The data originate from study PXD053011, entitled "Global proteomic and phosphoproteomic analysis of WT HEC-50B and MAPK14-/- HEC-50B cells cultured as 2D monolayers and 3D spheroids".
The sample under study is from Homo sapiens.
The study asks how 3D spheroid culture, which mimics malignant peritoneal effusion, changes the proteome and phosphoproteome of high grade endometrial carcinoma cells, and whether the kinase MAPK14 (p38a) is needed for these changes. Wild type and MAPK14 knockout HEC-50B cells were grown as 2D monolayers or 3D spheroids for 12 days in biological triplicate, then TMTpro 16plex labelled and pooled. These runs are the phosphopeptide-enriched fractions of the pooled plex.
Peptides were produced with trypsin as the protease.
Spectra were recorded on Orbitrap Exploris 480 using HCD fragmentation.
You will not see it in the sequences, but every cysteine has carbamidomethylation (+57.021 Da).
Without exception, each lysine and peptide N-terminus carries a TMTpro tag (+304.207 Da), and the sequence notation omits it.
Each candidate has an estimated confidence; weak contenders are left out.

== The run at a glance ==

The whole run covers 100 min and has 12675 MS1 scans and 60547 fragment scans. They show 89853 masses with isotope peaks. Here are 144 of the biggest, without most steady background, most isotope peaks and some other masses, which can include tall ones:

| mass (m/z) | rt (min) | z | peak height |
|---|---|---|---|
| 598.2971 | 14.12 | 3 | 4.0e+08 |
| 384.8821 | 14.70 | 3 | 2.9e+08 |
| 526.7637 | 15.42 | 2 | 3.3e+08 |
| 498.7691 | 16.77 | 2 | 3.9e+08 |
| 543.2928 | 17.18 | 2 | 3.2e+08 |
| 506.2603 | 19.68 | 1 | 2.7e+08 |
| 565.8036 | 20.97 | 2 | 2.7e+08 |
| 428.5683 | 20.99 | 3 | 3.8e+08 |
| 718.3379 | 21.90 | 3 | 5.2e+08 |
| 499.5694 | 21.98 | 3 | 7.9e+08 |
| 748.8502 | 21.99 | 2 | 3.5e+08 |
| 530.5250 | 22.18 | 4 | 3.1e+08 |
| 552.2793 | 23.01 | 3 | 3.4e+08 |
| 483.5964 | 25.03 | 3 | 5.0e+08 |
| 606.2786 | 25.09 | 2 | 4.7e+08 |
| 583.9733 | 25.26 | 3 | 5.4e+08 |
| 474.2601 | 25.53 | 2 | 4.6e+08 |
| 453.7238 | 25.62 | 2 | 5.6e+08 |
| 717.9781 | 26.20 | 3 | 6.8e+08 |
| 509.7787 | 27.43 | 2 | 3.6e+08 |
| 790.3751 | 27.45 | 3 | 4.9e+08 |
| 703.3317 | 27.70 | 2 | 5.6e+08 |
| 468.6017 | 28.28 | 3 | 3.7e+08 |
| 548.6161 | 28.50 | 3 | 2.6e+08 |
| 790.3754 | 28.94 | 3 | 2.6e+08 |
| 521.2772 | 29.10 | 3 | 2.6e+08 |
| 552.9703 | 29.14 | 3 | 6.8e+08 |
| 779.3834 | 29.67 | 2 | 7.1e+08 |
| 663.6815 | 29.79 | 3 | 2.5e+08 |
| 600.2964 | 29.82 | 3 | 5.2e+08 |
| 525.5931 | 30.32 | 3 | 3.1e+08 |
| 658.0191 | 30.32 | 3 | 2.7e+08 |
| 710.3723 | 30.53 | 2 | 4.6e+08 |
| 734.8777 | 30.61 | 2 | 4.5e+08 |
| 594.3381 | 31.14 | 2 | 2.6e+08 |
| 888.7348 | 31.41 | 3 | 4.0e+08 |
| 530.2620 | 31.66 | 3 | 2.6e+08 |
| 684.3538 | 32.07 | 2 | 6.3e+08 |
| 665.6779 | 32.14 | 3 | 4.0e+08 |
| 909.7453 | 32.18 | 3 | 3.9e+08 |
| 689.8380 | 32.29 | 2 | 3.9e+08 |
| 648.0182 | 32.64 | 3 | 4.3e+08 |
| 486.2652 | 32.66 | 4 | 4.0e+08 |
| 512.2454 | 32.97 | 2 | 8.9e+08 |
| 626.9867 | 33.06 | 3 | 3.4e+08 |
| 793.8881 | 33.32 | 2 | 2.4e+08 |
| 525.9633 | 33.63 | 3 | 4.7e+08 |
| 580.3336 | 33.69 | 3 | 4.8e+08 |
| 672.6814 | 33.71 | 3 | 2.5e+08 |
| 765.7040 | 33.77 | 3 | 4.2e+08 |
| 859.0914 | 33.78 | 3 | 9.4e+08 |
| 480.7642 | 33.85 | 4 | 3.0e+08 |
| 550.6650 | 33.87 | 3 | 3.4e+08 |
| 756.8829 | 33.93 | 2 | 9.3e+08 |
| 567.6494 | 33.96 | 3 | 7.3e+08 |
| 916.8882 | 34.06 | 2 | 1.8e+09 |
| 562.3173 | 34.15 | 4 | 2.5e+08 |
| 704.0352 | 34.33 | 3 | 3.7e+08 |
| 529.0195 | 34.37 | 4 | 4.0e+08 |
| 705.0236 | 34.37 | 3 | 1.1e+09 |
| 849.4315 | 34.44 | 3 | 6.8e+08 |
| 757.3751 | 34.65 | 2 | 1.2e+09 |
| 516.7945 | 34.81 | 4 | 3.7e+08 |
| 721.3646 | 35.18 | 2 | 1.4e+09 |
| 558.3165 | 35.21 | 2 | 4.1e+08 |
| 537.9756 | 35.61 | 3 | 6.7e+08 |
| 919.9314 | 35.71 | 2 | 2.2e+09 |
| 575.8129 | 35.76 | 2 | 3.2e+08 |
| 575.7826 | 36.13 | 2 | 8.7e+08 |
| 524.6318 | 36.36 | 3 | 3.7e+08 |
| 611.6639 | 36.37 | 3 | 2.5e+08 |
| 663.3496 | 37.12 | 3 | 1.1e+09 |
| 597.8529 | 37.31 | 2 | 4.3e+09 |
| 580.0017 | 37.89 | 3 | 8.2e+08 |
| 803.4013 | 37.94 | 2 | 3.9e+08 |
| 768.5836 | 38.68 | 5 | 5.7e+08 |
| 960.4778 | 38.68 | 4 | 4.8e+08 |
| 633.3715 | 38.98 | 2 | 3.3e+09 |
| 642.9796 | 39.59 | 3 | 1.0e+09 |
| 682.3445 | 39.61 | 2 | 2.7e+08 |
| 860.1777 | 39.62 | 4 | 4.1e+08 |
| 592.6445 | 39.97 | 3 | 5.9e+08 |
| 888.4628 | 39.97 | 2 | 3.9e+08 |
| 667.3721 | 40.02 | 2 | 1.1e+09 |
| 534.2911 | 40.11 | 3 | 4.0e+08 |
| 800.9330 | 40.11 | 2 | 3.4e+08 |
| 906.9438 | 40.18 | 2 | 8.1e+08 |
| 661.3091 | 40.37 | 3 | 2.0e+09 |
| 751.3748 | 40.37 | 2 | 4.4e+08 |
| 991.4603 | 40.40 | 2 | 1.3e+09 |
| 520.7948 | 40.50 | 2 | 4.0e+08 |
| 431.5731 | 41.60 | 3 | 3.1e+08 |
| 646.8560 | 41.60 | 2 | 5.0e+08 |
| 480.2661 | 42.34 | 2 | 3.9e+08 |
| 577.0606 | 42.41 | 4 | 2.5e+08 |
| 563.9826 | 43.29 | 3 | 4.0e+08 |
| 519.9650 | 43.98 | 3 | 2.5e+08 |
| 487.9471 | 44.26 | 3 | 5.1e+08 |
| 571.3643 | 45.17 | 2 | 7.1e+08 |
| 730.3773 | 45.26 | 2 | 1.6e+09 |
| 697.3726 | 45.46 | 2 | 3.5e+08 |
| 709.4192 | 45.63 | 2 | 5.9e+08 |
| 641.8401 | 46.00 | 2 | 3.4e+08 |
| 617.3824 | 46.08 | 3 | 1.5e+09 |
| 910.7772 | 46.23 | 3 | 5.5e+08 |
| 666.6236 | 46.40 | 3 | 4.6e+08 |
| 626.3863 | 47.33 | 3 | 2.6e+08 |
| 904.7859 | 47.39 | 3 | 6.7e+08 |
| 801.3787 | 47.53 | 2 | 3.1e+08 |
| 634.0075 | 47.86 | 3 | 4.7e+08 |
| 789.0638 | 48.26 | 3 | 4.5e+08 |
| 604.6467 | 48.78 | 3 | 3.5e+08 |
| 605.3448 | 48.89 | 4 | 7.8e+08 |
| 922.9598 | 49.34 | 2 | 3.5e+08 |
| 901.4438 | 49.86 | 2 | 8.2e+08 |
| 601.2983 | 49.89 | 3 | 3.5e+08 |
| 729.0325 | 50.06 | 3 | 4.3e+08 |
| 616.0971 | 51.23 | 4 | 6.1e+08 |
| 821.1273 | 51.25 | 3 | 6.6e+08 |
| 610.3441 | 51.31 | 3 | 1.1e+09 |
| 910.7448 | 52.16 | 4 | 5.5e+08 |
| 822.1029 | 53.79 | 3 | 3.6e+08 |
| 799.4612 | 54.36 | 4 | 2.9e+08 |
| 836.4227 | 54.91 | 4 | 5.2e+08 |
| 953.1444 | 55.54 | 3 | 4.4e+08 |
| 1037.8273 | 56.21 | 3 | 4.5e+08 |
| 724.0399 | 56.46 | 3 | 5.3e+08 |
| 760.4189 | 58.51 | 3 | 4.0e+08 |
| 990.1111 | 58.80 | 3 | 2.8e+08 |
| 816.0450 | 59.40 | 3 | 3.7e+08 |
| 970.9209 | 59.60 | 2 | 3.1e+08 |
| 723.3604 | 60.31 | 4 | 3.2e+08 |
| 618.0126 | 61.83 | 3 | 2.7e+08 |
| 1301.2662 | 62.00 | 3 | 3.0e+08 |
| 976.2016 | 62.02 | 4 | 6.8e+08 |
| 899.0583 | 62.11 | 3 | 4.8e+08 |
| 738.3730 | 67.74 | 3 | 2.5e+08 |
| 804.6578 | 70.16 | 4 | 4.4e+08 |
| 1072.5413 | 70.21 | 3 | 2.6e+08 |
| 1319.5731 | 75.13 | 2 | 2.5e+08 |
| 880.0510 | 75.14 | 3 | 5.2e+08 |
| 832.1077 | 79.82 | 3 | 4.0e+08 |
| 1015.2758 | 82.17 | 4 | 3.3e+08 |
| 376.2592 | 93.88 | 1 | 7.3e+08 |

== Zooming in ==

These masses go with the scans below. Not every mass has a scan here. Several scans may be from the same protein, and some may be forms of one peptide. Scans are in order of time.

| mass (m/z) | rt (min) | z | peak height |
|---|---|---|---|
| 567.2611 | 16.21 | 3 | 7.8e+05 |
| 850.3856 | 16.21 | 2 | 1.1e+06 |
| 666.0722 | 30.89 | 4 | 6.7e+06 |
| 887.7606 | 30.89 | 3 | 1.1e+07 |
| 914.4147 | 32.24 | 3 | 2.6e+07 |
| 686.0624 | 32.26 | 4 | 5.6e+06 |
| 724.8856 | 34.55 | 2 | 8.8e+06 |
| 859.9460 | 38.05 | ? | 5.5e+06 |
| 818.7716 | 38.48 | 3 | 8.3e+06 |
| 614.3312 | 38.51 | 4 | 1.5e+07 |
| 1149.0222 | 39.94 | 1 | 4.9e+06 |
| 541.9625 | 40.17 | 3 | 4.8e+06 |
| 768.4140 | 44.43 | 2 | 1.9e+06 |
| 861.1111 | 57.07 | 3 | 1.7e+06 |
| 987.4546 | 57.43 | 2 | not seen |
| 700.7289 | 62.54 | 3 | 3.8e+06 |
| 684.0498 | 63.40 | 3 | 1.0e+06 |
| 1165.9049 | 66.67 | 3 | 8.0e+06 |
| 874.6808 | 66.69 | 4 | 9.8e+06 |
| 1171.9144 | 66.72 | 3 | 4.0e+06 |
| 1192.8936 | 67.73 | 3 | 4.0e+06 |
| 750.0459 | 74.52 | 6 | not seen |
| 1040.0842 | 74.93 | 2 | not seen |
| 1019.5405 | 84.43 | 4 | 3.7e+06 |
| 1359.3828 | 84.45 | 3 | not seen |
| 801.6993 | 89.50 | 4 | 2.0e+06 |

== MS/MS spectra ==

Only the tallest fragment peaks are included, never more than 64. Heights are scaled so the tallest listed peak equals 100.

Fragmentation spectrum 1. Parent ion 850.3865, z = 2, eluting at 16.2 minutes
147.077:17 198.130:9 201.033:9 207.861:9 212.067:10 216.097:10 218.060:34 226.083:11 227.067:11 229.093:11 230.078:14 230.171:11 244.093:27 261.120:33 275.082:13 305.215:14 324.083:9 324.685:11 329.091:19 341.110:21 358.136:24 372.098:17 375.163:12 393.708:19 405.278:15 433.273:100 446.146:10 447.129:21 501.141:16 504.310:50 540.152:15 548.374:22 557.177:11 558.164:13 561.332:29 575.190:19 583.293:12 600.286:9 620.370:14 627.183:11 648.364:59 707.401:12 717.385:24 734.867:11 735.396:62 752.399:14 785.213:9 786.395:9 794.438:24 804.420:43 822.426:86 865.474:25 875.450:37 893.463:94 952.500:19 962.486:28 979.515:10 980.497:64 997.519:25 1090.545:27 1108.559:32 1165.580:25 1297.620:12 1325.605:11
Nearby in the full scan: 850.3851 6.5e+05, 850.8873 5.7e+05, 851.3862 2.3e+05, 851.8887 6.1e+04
Proposed peptides:
- QAGSSSASQGCNNQ - 99%
From: MAP kinase-activated protein kinase 3 (MAPKAPK3, Q16644)
Fragment matches: 147.077 y(1) | 261.120 y(2) | 375.163 y(3) | 433.273 b(1) | 504.310 b(2) | 561.332 b(3) | 648.364 b(4) | 735.396 b(5) | 822.426 b(6) | 893.463 b(7) | 980.497 b(8) | 1108.559 b(9) | 1165.580 b(10) | 1325.605 b(11) | 244.093 y(2)-NH3 | 358.136 y(3)-NH3 | 575.190 y(5)-NH3 | 717.385 b(5)-H2O | 804.420 b(6)-H2O | 875.450 b(7)-H2O | 962.486 b(8)-H2O | 1090.545 b(9)-H2O | 405.278 a(1) | 620.370 a(4) | 707.401 a(5) | 794.438 a(6) | 865.474 a(7) | 952.500 a(8) | 1297.620 a(11) | 216.097 int SQ | 218.060 int GC | 229.093 int NN | 275.082 int CN | 446.146 int GCNN | 305.215 tag ion

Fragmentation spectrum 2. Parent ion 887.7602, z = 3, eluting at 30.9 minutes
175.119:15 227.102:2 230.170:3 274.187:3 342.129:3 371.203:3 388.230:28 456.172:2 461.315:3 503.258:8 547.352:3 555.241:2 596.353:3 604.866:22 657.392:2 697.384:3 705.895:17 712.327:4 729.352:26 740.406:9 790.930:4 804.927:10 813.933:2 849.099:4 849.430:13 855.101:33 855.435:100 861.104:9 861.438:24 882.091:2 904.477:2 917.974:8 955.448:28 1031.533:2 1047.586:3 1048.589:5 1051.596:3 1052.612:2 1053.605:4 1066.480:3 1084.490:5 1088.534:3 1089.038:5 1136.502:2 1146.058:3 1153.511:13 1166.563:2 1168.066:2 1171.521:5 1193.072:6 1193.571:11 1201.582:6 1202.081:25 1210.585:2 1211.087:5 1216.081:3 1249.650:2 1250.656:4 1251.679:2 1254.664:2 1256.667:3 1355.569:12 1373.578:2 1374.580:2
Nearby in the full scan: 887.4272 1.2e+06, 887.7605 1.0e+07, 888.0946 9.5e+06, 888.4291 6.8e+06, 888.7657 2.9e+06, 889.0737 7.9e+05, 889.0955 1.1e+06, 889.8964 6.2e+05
Proposed peptides:
- RKAEDSDS[Phospho]EPEPEDNVR - 95%
From: 5'-3' exoribonuclease 2 (XRN2, Q9H0D6)
Fragment matches: 175.119 y(1) | 274.187 y(2) | 388.230 y(3) | 503.258 y(4) | 729.352 y(6) | 955.448 y(8) | 1084.490 y(9) | 461.315 b(1) | 547.352 b(4)^2+ | 604.866 b(5)^2+ | 705.895 b(7)^2+ | 371.203 y(3)-NH3 | 712.327 y(6)-NH3 | 1066.480 y(9)-H2O | 1153.511 y(10)-H3PO4 | 1355.569 y(12)-H3PO4 | 596.353 b(5)-NH3^2+ | 697.384 b(7)-NH3^2+ | 740.406 b(8)-H3PO4^2+ | 804.927 b(9)-H3PO4^2+ | 917.974 b(11)-H3PO4^2+ | 1088.534 b(14)-H3PO4^2+ | 855.101 p-H3PO4^3+ | 882.091 p-NH3^3+ | 227.102 int EP | 342.129 int PED | 456.172 int PEDN | 555.241 int PEDNV | 1089.038 b(14)-H3PO4^2+ isotope

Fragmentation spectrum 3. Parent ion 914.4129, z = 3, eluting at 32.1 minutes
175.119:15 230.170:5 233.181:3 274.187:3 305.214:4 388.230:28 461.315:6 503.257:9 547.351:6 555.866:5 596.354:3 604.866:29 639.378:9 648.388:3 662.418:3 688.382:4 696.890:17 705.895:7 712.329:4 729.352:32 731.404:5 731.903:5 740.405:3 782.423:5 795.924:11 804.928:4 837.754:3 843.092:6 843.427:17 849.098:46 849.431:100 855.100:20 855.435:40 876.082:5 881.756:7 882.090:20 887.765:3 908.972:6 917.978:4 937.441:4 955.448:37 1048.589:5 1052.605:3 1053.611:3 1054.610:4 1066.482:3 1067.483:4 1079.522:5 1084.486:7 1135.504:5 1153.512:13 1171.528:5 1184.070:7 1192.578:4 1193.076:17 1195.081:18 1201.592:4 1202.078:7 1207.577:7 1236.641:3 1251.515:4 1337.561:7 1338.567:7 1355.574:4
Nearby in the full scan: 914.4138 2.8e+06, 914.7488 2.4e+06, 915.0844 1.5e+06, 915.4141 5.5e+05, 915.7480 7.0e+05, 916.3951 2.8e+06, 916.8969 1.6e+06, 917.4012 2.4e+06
Against scan 2, the neutral mass is about 79.96 Da heavier. The peaks in common include scan 2's b(5)^2+, y(1), y(2), y(3), y(4), y(6), y(8) and y(9).
Proposed peptides:
- RKAEDS[Phospho]DS[Phospho]EPEPEDNVR - 99%
From: 5'-3' exoribonuclease 2 (XRN2, Q9H0D6)
Fragment matches: 175.119 y(1) | 274.187 y(2) | 388.230 y(3) | 503.257 y(4) | 729.352 y(6) | 955.448 y(8) | 1084.486 y(9) | 461.315 b(1) | 547.351 b(4)^2+ | 604.866 b(5)^2+ | 712.329 y(6)-NH3 | 937.441 y(8)-H2O | 1066.482 y(9)-H2O | 1153.512 y(10)-H3PO4 | 596.354 b(5)-NH3^2+ | 639.378 b(6)-H3PO4^2+ | 696.890 b(7)-H3PO4^2+ | 881.756 p-H3PO4^3+ | 305.214 tag ion | 882.090 p-H3PO4^3+ isotope | 1067.483 y(9)-H2O isotope

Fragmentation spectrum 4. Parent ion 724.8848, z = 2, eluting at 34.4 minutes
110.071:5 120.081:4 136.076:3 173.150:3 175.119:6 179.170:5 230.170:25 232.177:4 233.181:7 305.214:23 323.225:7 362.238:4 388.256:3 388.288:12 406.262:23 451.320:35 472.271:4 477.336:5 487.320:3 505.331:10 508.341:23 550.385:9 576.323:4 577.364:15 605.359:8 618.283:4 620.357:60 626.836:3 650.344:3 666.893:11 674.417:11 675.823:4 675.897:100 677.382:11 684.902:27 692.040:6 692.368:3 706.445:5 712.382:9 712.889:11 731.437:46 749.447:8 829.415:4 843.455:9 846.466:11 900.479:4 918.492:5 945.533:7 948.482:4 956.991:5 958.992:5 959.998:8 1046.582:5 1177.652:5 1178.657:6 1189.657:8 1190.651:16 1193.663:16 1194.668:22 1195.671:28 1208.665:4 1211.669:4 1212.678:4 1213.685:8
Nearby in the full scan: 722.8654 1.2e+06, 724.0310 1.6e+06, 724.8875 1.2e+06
Proposed peptides:
- TVDGPS[Phospho]GK - 99%
From: Glyceraldehyde-3-phosphate dehydrogenase (GAPDH, P04406)
Fragment matches: 451.320 y(1) | 508.341 y(2) | 829.415 y(5) | 406.262 b(1) | 505.331 b(2) | 620.357 b(3) | 677.382 b(4) | 577.364 y(3)-H3PO4 | 674.417 y(4)-H3PO4 | 731.437 y(5)-H3PO4 | 846.466 y(6)-H3PO4 | 945.533 y(7)-H3PO4 | 487.320 b(2)-H2O | 843.455 b(6)-H3PO4 | 900.479 b(7)-H3PO4 | 477.336 a(2) | 675.897 p-H3PO4^2+ | 305.214 tag ion

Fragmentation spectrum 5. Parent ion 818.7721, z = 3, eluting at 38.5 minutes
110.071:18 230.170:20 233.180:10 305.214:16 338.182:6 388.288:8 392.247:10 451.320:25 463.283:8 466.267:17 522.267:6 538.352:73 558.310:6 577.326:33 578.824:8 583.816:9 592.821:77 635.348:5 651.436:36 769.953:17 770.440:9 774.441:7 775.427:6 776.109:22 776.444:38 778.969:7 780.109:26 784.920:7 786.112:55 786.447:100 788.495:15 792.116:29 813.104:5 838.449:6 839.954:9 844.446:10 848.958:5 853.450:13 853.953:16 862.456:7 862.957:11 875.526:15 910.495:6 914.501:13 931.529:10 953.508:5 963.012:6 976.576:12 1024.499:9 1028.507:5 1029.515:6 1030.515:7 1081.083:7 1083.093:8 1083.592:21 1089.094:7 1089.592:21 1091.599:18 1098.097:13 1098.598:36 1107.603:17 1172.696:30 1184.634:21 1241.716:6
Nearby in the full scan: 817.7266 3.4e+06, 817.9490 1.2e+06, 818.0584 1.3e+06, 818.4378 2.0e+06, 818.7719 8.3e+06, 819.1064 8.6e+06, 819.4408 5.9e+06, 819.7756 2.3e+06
Proposed peptides:
- SANPTRPSS[Phospho]PVTSHISK - 99%
From: Ubiquitin carboxyl-terminal hydrolase BAP1 (BAP1, Q92560)
Fragment matches: 451.320 y(1) | 538.352 y(2) | 651.436 y(3) | 788.495 y(4) | 875.526 y(5) | 976.576 y(6) | 1172.696 y(8) | 392.247 b(1) | 463.283 b(2) | 577.326 b(3) | 775.427 b(5) | 931.529 b(6) | 466.267 b(6)^2+ | 558.310 b(8)^2+ | 1241.716 y(9)-H3PO4 | 914.501 b(6)-NH3 | 1184.634 b(9)-H3PO4 | 592.821 b(9)-H3PO4^2+ | 784.920 b(13)-H3PO4^2+ | 853.450 b(14)-H3PO4^2+ | 953.508 b(16)-H3PO4^2+ | 786.112 p-H3PO4^3+ | 813.104 p-NH3^3+ | 338.182 int SHI | 522.267 int PVTSH | 635.348 int PVTSHI | 110.071 immonium H | 305.214 tag ion | 786.447 p-H3PO4^3+ isotope | 853.953 b(14)-H3PO4^2+ isotope

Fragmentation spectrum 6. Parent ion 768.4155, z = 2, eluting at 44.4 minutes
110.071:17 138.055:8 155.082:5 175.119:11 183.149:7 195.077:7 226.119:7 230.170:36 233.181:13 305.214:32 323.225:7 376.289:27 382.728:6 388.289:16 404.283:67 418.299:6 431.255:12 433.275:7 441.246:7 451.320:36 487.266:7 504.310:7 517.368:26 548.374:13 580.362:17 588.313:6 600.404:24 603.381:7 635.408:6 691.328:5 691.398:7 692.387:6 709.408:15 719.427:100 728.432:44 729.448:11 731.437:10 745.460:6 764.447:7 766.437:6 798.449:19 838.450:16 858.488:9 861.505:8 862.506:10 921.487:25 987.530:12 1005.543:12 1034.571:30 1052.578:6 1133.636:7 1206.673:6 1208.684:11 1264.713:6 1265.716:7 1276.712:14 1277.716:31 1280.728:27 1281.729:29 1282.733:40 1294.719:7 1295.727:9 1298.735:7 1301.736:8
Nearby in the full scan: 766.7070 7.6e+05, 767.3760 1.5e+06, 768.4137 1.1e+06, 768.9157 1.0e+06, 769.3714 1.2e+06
Proposed peptides:
- VIT[Phospho]EEEK - 80%
- VLT[Phospho]EEEK - 15%
From: Large ribosomal subunit protein eL13 (RPL13, P26373) (or a close relative)
Fragment matches (first sequence): 451.320 y(1) | 580.362 y(2) | 709.408 y(3) | 838.450 y(4) | 404.283 b(1) | 517.368 b(2) | 691.398 y(3)-H2O | 921.487 y(5)-H3PO4 | 1034.571 y(6)-H3PO4 | 600.404 b(3)-H3PO4 | 729.448 b(4)-H3PO4 | 858.488 b(5)-H3PO4 | 987.530 b(6)-H3PO4 | 376.289 a(1) | 719.427 p-H3PO4^2+ | 305.214 tag ion

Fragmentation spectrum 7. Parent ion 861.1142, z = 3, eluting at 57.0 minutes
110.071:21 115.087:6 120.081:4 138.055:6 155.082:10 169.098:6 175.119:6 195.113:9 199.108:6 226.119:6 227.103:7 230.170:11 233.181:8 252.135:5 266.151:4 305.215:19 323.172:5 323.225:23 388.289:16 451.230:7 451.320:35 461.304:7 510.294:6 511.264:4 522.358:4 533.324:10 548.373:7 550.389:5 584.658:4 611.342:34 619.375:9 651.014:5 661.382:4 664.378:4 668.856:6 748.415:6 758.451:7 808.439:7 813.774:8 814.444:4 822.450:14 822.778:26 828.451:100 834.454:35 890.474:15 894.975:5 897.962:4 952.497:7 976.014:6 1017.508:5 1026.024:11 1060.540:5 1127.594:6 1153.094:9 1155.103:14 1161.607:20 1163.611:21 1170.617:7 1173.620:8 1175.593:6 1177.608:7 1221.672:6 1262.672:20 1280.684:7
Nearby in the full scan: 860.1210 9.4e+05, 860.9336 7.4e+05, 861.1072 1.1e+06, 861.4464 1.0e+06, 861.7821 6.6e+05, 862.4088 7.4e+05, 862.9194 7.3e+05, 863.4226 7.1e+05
Proposed peptides:
- LDRS[Phospho]FLEDTTPARDEK - 99%
From: Rab-like protein 6 (RABL6, Q3YEC7)
Fragment matches: 451.320 y(1) | 510.294 y(6)^2+ | 1221.672 y(8) | 611.342 y(8)^2+ | 668.856 y(9)^2+ | 533.324 b(2) | 897.962 y(13)-H3PO4^2+ | 976.014 y(14)-H3PO4^2+ | 758.451 b(4)-H3PO4 | 1262.672 b(8)-H3PO4 | 894.975 b(13)-H3PO4^2+ | 952.497 b(14)-H3PO4^2+ | 828.451 p-H3PO4^3+ | 120.081 immonium F | 305.215 tag ion

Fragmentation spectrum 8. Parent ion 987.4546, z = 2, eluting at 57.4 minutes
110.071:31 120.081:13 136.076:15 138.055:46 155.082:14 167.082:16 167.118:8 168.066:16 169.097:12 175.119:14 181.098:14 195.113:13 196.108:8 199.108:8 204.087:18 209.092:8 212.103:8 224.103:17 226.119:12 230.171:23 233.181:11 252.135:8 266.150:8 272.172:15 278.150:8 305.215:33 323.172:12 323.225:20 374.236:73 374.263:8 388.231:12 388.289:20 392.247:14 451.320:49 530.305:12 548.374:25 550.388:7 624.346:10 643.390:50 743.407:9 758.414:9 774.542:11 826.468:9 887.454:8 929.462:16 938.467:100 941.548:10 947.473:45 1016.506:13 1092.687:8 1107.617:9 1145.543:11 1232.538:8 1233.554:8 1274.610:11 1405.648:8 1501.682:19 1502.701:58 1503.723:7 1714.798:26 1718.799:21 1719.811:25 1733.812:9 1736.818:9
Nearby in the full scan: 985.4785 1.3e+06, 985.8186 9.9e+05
Proposed peptides:
- S[Phospho]PMQEEEDLAAGVGR selected as M+1 - 90%
From: Ubiquitin carboxyl-terminal hydrolase BAP1 (BAP1, Q92560)
Fragment matches: 175.119 y(1) | 388.231 y(4) | 530.305 y(6) | 643.390 y(7) | 758.414 y(8) | 887.454 y(9) | 1016.506 y(10) | 1145.543 y(11) | 1501.682 y(14) | 1232.538 b(8)-H3PO4 | 305.215 tag ion

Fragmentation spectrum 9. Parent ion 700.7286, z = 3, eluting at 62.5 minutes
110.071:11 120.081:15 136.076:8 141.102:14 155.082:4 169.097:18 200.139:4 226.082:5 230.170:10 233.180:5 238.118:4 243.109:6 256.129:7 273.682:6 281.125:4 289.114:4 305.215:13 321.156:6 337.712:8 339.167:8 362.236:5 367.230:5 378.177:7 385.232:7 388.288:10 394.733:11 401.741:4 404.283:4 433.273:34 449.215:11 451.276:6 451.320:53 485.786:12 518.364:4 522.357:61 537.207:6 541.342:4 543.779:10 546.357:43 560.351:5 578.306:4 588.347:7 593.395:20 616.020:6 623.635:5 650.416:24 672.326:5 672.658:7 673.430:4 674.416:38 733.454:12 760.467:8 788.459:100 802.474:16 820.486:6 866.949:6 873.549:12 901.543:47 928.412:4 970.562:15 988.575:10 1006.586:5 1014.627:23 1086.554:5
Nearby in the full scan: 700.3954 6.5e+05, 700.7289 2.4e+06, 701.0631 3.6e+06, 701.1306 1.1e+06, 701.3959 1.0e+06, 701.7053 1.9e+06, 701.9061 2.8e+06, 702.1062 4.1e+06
Proposed peptides:
- GALQNIIPAST[Phospho]GAAK - 80%
- GALQNIIPAS[Phospho]TGAAK - 20%
From: Glyceraldehyde-3-phosphate dehydrogenase (GAPDH, P04406)
Fragment matches (first sequence): 451.320 y(1) | 522.357 y(2) | 593.395 y(3) | 650.416 y(4) | 1086.554 y(8) | 543.779 y(8)^2+ | 362.236 b(1) | 433.273 b(2) | 546.357 b(3) | 674.416 b(4) | 788.459 b(5) | 901.543 b(6) | 1014.627 b(7) | 733.454 y(5)-H3PO4 | 367.230 y(5)-H3PO4^2+ | 820.486 y(6)-H3PO4 | 988.575 y(8)-H3PO4 | 518.364 a(3) | 760.467 a(5) | 873.549 a(6) | 141.102 int PA-CO | 169.097 int PA | 238.118 int PAS-H2O | 243.109 int QN | 256.129 int PAS | 305.215 tag ion

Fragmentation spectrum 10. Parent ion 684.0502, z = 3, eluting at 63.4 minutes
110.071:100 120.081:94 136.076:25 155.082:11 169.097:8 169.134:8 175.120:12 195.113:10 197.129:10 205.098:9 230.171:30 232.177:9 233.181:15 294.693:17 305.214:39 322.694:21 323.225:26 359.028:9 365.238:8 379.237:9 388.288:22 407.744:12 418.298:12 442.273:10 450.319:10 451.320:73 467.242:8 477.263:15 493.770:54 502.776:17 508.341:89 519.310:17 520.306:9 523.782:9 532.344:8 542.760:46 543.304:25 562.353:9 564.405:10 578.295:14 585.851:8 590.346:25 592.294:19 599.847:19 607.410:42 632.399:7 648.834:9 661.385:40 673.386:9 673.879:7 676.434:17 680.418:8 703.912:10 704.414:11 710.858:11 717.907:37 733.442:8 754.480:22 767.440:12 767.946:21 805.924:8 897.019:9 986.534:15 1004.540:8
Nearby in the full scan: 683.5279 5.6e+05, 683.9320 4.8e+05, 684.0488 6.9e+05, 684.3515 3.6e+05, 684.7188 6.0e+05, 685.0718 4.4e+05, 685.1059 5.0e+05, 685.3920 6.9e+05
Proposed peptides:
- RNS[Phospho]LGGDVLFVGK - 99%
From: 5'-3' exoribonuclease 2 (XRN2, Q9H0D6)
Fragment matches: 451.320 y(1) | 508.341 y(2) | 607.410 y(3) | 754.480 y(4) | 542.760 b(7)^2+ | 592.294 b(8)^2+ | 648.834 b(9)^2+ | 322.694 b(3)-H3PO4^2+ | 379.237 b(4)-H3PO4^2+ | 407.744 b(5)-H3PO4^2+ | 986.534 b(7)-H3PO4 | 493.770 b(7)-H3PO4^2+ | 543.304 b(8)-H3PO4^2+ | 599.847 b(9)-H3PO4^2+ | 673.386 b(10)-H3PO4^2+ | 120.081 immonium F | 305.214 tag ion

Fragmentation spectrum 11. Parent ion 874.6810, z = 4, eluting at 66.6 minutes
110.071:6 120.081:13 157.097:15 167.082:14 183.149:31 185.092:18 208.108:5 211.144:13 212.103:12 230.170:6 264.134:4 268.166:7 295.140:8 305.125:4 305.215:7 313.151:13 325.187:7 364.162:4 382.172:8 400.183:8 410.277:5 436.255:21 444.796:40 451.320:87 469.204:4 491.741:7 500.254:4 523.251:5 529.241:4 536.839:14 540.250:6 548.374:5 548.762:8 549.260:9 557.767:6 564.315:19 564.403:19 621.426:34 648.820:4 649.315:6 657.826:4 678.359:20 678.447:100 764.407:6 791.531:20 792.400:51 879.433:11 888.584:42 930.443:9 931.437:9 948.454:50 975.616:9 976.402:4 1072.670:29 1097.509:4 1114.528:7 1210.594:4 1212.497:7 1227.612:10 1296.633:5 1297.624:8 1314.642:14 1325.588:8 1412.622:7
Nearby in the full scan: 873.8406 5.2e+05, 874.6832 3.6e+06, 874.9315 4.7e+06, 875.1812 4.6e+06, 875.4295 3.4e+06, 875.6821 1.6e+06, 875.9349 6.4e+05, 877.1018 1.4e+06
Proposed peptides:
- MQNNSS[Phospho]PSISPNTSFTSDGSPSPLGGIK - 95%
From: 5'-3' exoribonuclease 2 (XRN2, Q9H0D6)
Fragment matches: 451.320 y(1) | 564.403 y(2) | 621.426 y(3) | 678.447 y(4) | 791.531 y(5) | 888.584 y(6) | 444.796 y(6)^2+ | 975.616 y(7) | 1072.670 y(8) | 536.839 y(8)^2+ | 436.255 b(1) | 564.315 b(2) | 678.359 b(3) | 792.400 b(4) | 879.433 b(5) | 948.454 b(6)-H3PO4 | 1212.497 b(8)-H2O | 1325.588 b(9)-H2O | 1412.622 b(10)-H2O | 764.407 a(4) | 157.097 int PS-CO | 167.082 int PS-H2O | 183.149 int PL-CO | 185.092 int PS | 211.144 int PL | 212.103 int PN | 268.166 int PLG | 295.140 int PNT-H2O | 313.151 int PNT | 325.187 int PLGG | 400.183 int SPNT | 120.081 immonium F | 305.215 tag ion

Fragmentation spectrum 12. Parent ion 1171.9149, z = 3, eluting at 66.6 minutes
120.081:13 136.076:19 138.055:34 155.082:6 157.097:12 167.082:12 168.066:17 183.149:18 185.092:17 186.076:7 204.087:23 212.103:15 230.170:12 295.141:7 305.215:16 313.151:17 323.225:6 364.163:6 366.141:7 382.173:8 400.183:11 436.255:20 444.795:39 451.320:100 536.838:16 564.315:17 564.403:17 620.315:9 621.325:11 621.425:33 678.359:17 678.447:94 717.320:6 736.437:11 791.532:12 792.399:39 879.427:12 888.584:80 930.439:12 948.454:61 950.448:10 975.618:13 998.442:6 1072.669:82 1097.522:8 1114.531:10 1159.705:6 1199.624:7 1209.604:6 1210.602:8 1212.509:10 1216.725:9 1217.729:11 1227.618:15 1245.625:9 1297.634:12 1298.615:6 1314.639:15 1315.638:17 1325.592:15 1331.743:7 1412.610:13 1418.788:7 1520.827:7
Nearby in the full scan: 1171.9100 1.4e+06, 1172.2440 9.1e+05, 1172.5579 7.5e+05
Proposed peptides:
- MQNNSSPS[Phospho]ISP[Oxidation]NTSFTSDGSPSPLGGIK selected as M+2 - 85%
From: 5'-3' exoribonuclease 2 (XRN2, Q9H0D6)
Fragment matches: 451.320 y(1) | 564.403 y(2) | 621.425 y(3) | 678.447 y(4) | 791.532 y(5) | 888.584 y(6) | 444.795 y(6)^2+ | 975.618 y(7) | 1072.669 y(8) | 536.838 y(8)^2+ | 1159.705 y(9) | 1216.725 y(10) | 1331.743 y(11) | 1418.788 y(12) | 436.255 b(1) | 564.315 b(2) | 678.359 b(3) | 792.399 b(4) | 879.427 b(5) | 948.454 b(6)-H2O | 1212.509 b(8)-H2O | 1245.625 b(9)-H3PO4 | 1325.592 b(9)-H2O | 1412.610 b(10)-H2O | 157.097 int SP-CO | 167.082 int SP-H2O | 185.092 int SP | 120.081 immonium F | 305.215 tag ion | 1217.729 y(10) isotope

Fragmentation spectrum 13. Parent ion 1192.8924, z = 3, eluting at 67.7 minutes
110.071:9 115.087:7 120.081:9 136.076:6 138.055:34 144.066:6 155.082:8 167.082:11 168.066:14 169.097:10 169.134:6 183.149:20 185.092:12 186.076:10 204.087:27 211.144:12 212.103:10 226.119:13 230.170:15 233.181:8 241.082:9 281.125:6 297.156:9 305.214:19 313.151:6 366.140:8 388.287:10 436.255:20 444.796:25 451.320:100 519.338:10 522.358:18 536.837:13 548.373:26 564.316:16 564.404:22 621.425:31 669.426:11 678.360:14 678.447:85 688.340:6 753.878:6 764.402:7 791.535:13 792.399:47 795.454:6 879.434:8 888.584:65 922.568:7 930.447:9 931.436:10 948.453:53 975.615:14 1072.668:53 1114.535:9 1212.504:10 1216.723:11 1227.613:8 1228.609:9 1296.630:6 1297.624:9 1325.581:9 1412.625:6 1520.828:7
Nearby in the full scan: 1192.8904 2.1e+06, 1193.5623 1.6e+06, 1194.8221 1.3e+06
Proposed peptides:
- MQNNSS[Phospho]PS[Phospho]ISPNTSFTSDGSPSPLGGIK selected as M+1 - 45%
- MQNNSS[Phospho]PSIS[Phospho]PNTSFTSDGSPSPLGGIK selected as M+1 - 40%
From: 5'-3' exoribonuclease 2 (XRN2, Q9H0D6)
Fragment matches (first sequence): 451.320 y(1) | 564.404 y(2) | 621.425 y(3) | 678.447 y(4) | 791.535 y(5) | 888.584 y(6) | 444.796 y(6)^2+ | 975.615 y(7) | 1072.668 y(8) | 536.837 y(8)^2+ | 1216.723 y(10) | 436.255 b(1) | 564.316 b(2) | 678.360 b(3) | 792.399 b(4) | 879.434 b(5) | 948.453 b(6)-H3PO4 | 1212.504 b(8)-H3PO4 | 1325.581 b(9)-H3PO4 | 1412.625 b(10)-H3PO4 | 764.402 a(4) | 167.082 int SP-H2O | 183.149 int PL-CO | 185.092 int SP | 211.144 int PL | 212.103 int PN | 313.151 int PNT | 120.081 immonium F | 305.214 tag ion

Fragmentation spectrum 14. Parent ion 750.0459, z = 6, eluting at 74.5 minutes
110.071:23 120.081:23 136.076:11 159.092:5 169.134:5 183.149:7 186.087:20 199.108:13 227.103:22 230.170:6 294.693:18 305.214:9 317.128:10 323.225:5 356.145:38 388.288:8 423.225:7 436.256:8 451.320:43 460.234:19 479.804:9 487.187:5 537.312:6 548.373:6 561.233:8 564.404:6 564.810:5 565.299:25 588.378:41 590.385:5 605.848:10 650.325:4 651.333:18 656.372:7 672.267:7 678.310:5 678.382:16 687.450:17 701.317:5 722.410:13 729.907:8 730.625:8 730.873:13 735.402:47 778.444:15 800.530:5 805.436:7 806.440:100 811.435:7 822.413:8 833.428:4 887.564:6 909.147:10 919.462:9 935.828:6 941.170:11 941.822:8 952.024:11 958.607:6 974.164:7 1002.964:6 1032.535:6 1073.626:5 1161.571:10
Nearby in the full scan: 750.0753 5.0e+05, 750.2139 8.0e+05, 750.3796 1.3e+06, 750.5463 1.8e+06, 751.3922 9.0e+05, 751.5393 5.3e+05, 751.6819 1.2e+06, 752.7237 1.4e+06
Proposed peptides:
- MELGAPEEMGQVPPLDSRPSS[Phospho]PALYFTHDASLVHK - 70%
- MELGAPEEMGQVPPLDS[Phospho]RPSSPALYFTHDASLVHK - 15%
- MELGAPEEMGQVPPLDSRPS[Phospho]SPALYFTHDASLVHK - 10%
From: TSC22 domain family protein 4 (TSC22D4, Q9Y3Q8)
Fragment matches (first sequence): 451.320 y(1) | 588.378 y(2) | 294.693 y(2)^2+ | 687.450 y(3) | 800.530 y(4) | 887.564 y(5) | 958.607 y(6) | 479.804 y(6)^2+ | 1073.626 y(7) | 537.312 y(7)^2+ | 605.848 y(8)^2+ | 656.372 y(9)^2+ | 729.907 y(10)^2+ | 811.435 y(11)^2+ | 952.024 y(14)^2+ | 436.256 b(1) | 565.299 b(2) | 678.382 b(3) | 735.402 b(4) | 806.440 b(5) | 1032.535 b(7) | 1161.571 b(8) | 778.444 a(5) | 186.087 int GQ | 199.108 int PE-CO | 227.103 int PE | 317.128 int MGQ | 356.145 int PEE | 423.225 int PPLD | 487.187 int PEEM | 672.267 int PEEMGQ | 110.071 immonium H | 120.081 immonium F | 136.076 immonium Y | 305.214 tag ion

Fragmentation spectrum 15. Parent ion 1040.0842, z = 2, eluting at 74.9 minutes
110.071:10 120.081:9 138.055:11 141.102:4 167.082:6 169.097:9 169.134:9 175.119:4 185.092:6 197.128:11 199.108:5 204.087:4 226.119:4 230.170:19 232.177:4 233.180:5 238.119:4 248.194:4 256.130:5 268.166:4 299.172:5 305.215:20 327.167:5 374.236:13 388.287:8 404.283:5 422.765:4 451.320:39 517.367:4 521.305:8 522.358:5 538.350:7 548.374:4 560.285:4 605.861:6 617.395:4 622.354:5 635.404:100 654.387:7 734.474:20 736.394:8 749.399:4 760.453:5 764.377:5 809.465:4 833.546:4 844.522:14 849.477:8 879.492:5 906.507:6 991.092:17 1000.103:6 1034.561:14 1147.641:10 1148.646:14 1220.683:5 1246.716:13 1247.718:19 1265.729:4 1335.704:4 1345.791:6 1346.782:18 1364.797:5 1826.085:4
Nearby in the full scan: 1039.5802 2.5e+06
Proposed peptides:
- S[Phospho]FTGGLGQLVVPSK selected as M+1 - 95%
From: TSC22 domain family protein 4 (TSC22D4, Q9Y3Q8)
Fragment matches: 451.320 y(1) | 538.350 y(2) | 635.404 y(3) | 734.474 y(4) | 833.546 y(5) | 617.395 y(3)-H2O | 521.305 b(2)-H3PO4 | 622.354 b(3)-H3PO4 | 736.394 b(5)-H3PO4 | 849.477 b(6)-H3PO4 | 906.507 b(7)-H3PO4 | 1034.561 b(8)-H3PO4 | 1147.641 b(9)-H3PO4 | 1246.716 b(10)-H3PO4 | 1345.791 b(11)-H3PO4 | 167.082 int PS-H2O | 169.134 int VP-CO | 185.092 int PS | 197.128 int VP | 299.172 int LGQ | 120.081 immonium F | 305.215 tag ion | 1148.646 b(9)-H3PO4 isotope | 1247.718 b(10)-H3PO4 isotope

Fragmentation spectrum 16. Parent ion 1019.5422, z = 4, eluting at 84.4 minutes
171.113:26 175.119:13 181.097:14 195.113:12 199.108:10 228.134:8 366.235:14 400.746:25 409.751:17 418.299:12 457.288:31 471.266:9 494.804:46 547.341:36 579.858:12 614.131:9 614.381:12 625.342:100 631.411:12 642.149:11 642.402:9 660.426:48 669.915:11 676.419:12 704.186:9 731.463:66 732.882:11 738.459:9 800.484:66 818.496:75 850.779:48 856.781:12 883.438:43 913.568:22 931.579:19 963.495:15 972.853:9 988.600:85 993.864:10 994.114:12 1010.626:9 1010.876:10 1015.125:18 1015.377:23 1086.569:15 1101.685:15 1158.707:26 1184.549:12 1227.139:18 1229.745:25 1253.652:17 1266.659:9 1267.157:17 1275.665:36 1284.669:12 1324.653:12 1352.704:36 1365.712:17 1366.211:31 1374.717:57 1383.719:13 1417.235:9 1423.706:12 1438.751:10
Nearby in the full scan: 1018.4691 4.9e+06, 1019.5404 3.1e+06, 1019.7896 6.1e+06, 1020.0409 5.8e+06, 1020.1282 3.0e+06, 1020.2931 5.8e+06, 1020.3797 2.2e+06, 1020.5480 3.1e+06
Proposed peptides:
- LELASLGLGAPTPPSGLSQGPTSWLRPPPTS[Phospho]PGPQAR - 80%
- LELASLGLGAPTPPSGLSQGPTSWLRPPPT[Phospho]SPGPQAR - 10%
From: TSC22 domain family protein 4 (TSC22D4, Q9Y3Q8)
Fragment matches (first sequence): 175.119 y(1) | 471.266 y(4) | 625.342 y(6) | 1184.549 y(11) | 1324.653 y(25)^2+ | 883.438 y(25)^3+ | 1423.706 y(27)^2+ | 418.299 b(1) | 547.341 b(2) | 660.426 b(3) | 731.463 b(4) | 818.496 b(5) | 931.579 b(6) | 988.600 b(7) | 1101.685 b(8) | 1158.707 b(9) | 1229.745 b(10) | 1227.139 y(24)-H3PO4^2+ | 1275.665 y(25)-H3PO4^2+ | 1374.717 y(27)-H3PO4^2+ | 1438.751 y(29)-H3PO4^2+ | 800.484 b(5)-H2O | 913.568 b(6)-H2O | 171.113 int LG | 181.097 int PT-H2O | 195.113 int PP | 199.108 int PT | 228.134 int GLG

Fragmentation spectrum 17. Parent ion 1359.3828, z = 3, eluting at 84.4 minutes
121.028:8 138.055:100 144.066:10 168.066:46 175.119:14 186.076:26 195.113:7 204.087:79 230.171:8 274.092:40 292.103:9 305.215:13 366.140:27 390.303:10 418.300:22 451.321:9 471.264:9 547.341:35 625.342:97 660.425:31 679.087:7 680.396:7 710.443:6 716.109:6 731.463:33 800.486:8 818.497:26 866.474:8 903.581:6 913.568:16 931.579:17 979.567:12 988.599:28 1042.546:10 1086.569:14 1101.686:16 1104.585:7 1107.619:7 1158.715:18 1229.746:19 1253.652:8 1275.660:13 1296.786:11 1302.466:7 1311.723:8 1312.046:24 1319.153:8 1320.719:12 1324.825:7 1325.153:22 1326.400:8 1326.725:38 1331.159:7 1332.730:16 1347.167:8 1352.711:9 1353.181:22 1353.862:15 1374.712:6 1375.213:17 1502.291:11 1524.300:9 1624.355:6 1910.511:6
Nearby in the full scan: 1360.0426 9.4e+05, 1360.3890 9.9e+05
Proposed peptides:
- LELASLGLGAPTPPSGLSQGPTSWLRPPPTS[Phospho]PGPQAR selected as M+1 - 60%
- LELASLGLGAPTPPS[Phospho]GLSQGPTSWLRPPPTSPGPQAR selected as M+1 - 5%
- LELASLGLGAPTPPSGLS[Phospho]QGPTSWLRPPPTSPGPQAR selected as M+1 - 5%
- LELASLGLGAPTPPSGLSQGPTS[Phospho]WLRPPPTSPGPQAR selected as M+1 - 5%
From: TSC22 domain family protein 4 (TSC22D4, Q9Y3Q8), if the peptide is right
Fragment matches (first sequence): 175.119 y(1) | 471.264 y(4) | 625.342 y(6) | 418.300 b(1) | 547.341 b(2) | 660.425 b(3) | 731.463 b(4) | 818.497 b(5) | 931.579 b(6) | 988.599 b(7) | 1101.686 b(8) | 1158.715 b(9) | 1229.746 b(10) | 1086.569 y(11)-H3PO4 | 1275.660 y(25)-H3PO4^2+ | 1374.712 y(27)-H3PO4^2+ | 800.486 b(5)-H2O | 913.568 b(6)-H2O | 390.303 a(1) | 903.581 a(6) | 1326.400 p-H3PO4^3+ | 305.215 tag ion | 1326.725 p-H3PO4^3+ isotope | 1375.213 y(27)-H3PO4^2+ isotope

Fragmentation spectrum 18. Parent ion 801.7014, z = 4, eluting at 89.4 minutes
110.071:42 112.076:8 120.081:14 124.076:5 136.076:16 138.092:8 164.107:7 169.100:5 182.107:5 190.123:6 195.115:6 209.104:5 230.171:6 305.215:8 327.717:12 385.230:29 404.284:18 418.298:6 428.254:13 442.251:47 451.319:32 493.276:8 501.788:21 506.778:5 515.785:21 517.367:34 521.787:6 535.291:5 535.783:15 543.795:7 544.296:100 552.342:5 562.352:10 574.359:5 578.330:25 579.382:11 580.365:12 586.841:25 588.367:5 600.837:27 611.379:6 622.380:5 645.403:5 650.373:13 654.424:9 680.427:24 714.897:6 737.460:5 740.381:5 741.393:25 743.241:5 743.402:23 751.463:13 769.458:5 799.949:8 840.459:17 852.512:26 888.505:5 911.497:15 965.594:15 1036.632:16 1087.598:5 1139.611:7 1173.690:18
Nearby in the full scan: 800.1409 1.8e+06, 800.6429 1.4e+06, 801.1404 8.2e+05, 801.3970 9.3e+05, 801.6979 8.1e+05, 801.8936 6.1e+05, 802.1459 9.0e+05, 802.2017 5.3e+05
Proposed peptides:
- VIHDNFGIVEGLMTTVHAITATQK - 99%
From: Glyceraldehyde-3-phosphate dehydrogenase (GAPDH, P04406)
Fragment matches: 451.319 y(1) | 579.382 y(2) | 680.427 y(3) | 751.463 y(4) | 852.512 y(5) | 965.594 y(6) | 1036.632 y(7) | 1173.690 y(8) | 888.505 y(14)^2+ | 404.284 b(1) | 517.367 b(2) | 654.424 b(3) | 327.717 b(3)^2+ | 769.458 b(4) | 385.230 b(4)^2+ | 442.251 b(5)^2+ | 515.785 b(6)^2+ | 544.296 b(7)^2+ | 600.837 b(8)^2+ | 650.373 b(9)^2+ | 714.897 b(10)^2+ | 743.402 b(11)^2+ | 799.949 b(12)^2+ | 562.352 y(2)-NH3 | 506.778 b(6)-H2O^2+ | 535.291 b(7)-H2O^2+ | 535.783 b(7)-NH3^2+ | 209.104 int HA | 110.071 immonium H | 120.081 immonium F | 305.215 tag ion

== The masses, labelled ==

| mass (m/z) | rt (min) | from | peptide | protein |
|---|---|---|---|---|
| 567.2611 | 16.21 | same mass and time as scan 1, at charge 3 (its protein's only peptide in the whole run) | QAGSSSASQGCNNQ | MAPKAPK3 (rests on one peptide) |
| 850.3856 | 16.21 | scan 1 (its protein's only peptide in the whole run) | QAGSSSASQGCNNQ | MAPKAPK3 (rests on one peptide) |
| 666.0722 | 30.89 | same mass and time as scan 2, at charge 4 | RKAEDSDS[Phospho]EPEPEDNVR | XRN2 |
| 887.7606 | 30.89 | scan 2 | RKAEDSDS[Phospho]EPEPEDNVR | XRN2 |
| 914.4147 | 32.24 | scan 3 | RKAEDS[Phospho]DS[Phospho]EPEPEDNVR | XRN2 |
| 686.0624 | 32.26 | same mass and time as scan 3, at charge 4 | RKAEDS[Phospho]DS[Phospho]EPEPEDNVR | XRN2 |
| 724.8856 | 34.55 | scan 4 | TVDGPS[Phospho]GK | GAPDH |
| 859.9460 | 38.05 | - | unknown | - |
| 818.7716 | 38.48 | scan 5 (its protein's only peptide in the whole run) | SANPTRPSS[Phospho]PVTSHISK | BAP1 (rests on one peptide) |
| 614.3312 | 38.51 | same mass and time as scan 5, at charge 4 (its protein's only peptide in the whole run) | SANPTRPSS[Phospho]PVTSHISK | BAP1 (rests on one peptide) |
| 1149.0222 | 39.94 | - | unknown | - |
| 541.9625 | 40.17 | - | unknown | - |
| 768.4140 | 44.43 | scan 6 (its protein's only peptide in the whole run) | VIT[Phospho]EEEK (I or L uncertain) | RPL13 (or a close relative) (rests on one peptide) |
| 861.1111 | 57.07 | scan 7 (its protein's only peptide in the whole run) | LDRS[Phospho]FLEDTTPARDEK | RABL6 (rests on one peptide) |
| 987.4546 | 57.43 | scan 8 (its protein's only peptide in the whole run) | S[Phospho]PMQEEEDLAAGVGR selected as M+1 | BAP1 (rests on one peptide) |
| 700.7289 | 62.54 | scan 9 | GALQNIIPAST[Phospho]GAAK (site uncertain) | GAPDH |
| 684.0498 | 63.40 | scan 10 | RNS[Phospho]LGGDVLFVGK | XRN2 |
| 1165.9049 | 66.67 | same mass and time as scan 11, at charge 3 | MQNNSS[Phospho]PSISPNTSFTSDGSPSPLGGIK | XRN2 |
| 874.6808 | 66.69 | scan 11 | MQNNSS[Phospho]PSISPNTSFTSDGSPSPLGGIK | XRN2 |
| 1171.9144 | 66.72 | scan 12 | MQNNSSPS[Phospho]ISP[Oxidation]NTSFTSDGSPSPLGGIK selected as M+2 | XRN2 |
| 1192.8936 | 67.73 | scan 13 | MQNNSS[Phospho]PS[Phospho]ISPNTSFTSDGSPSPLGGIK selected as M+1 (site uncertain) | XRN2 |
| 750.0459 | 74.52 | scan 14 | MELGAPEEMGQVPPLDSRPSS[Phospho]PALYFTHDASLVHK (site uncertain) | TSC22D4 |
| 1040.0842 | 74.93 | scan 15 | S[Phospho]FTGGLGQLVVPSK selected as M+1 | TSC22D4 |
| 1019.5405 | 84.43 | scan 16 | LELASLGLGAPTPPSGLSQGPTSWLRPPPTS[Phospho]PGPQAR (site uncertain) | TSC22D4 |
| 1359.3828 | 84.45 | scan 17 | LELASLGLGAPTPPSGLSQGPTSWLRPPPTS[Phospho]PGPQAR selected as M+1 (uncertain) | TSC22D4, if the peptide is right |
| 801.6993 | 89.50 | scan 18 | VIHDNFGIVEGLMTTVHAITATQK | GAPDH |

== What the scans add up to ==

- Scans 2, 3, 10, 11, 12 and 13: 3 peptides of 5'-3' exoribonuclease 2 (XRN2, Q9H0D6). These scans cover residues 466-510 and 676-688 of its 950 residues.
- Scans 4, 9 and 18: 3 peptides of Glyceraldehyde-3-phosphate dehydrogenase (GAPDH, P04406). These scans cover residues 163-194 and 201-215 of its 335 residues.
- Scans 5 and 8: 2 peptides of Ubiquitin carboxyl-terminal hydrolase BAP1 (BAP1, Q92560). These scans cover residues 369-383 and 513-529 of its 729 residues.
- Scans 14, 15 and 16: 3 peptides of TSC22 domain family protein 4 (TSC22D4, Q9Y3Q8). These scans cover residues 128-178 and 244-278 of its 395 residues. Scan 17 may belong here too.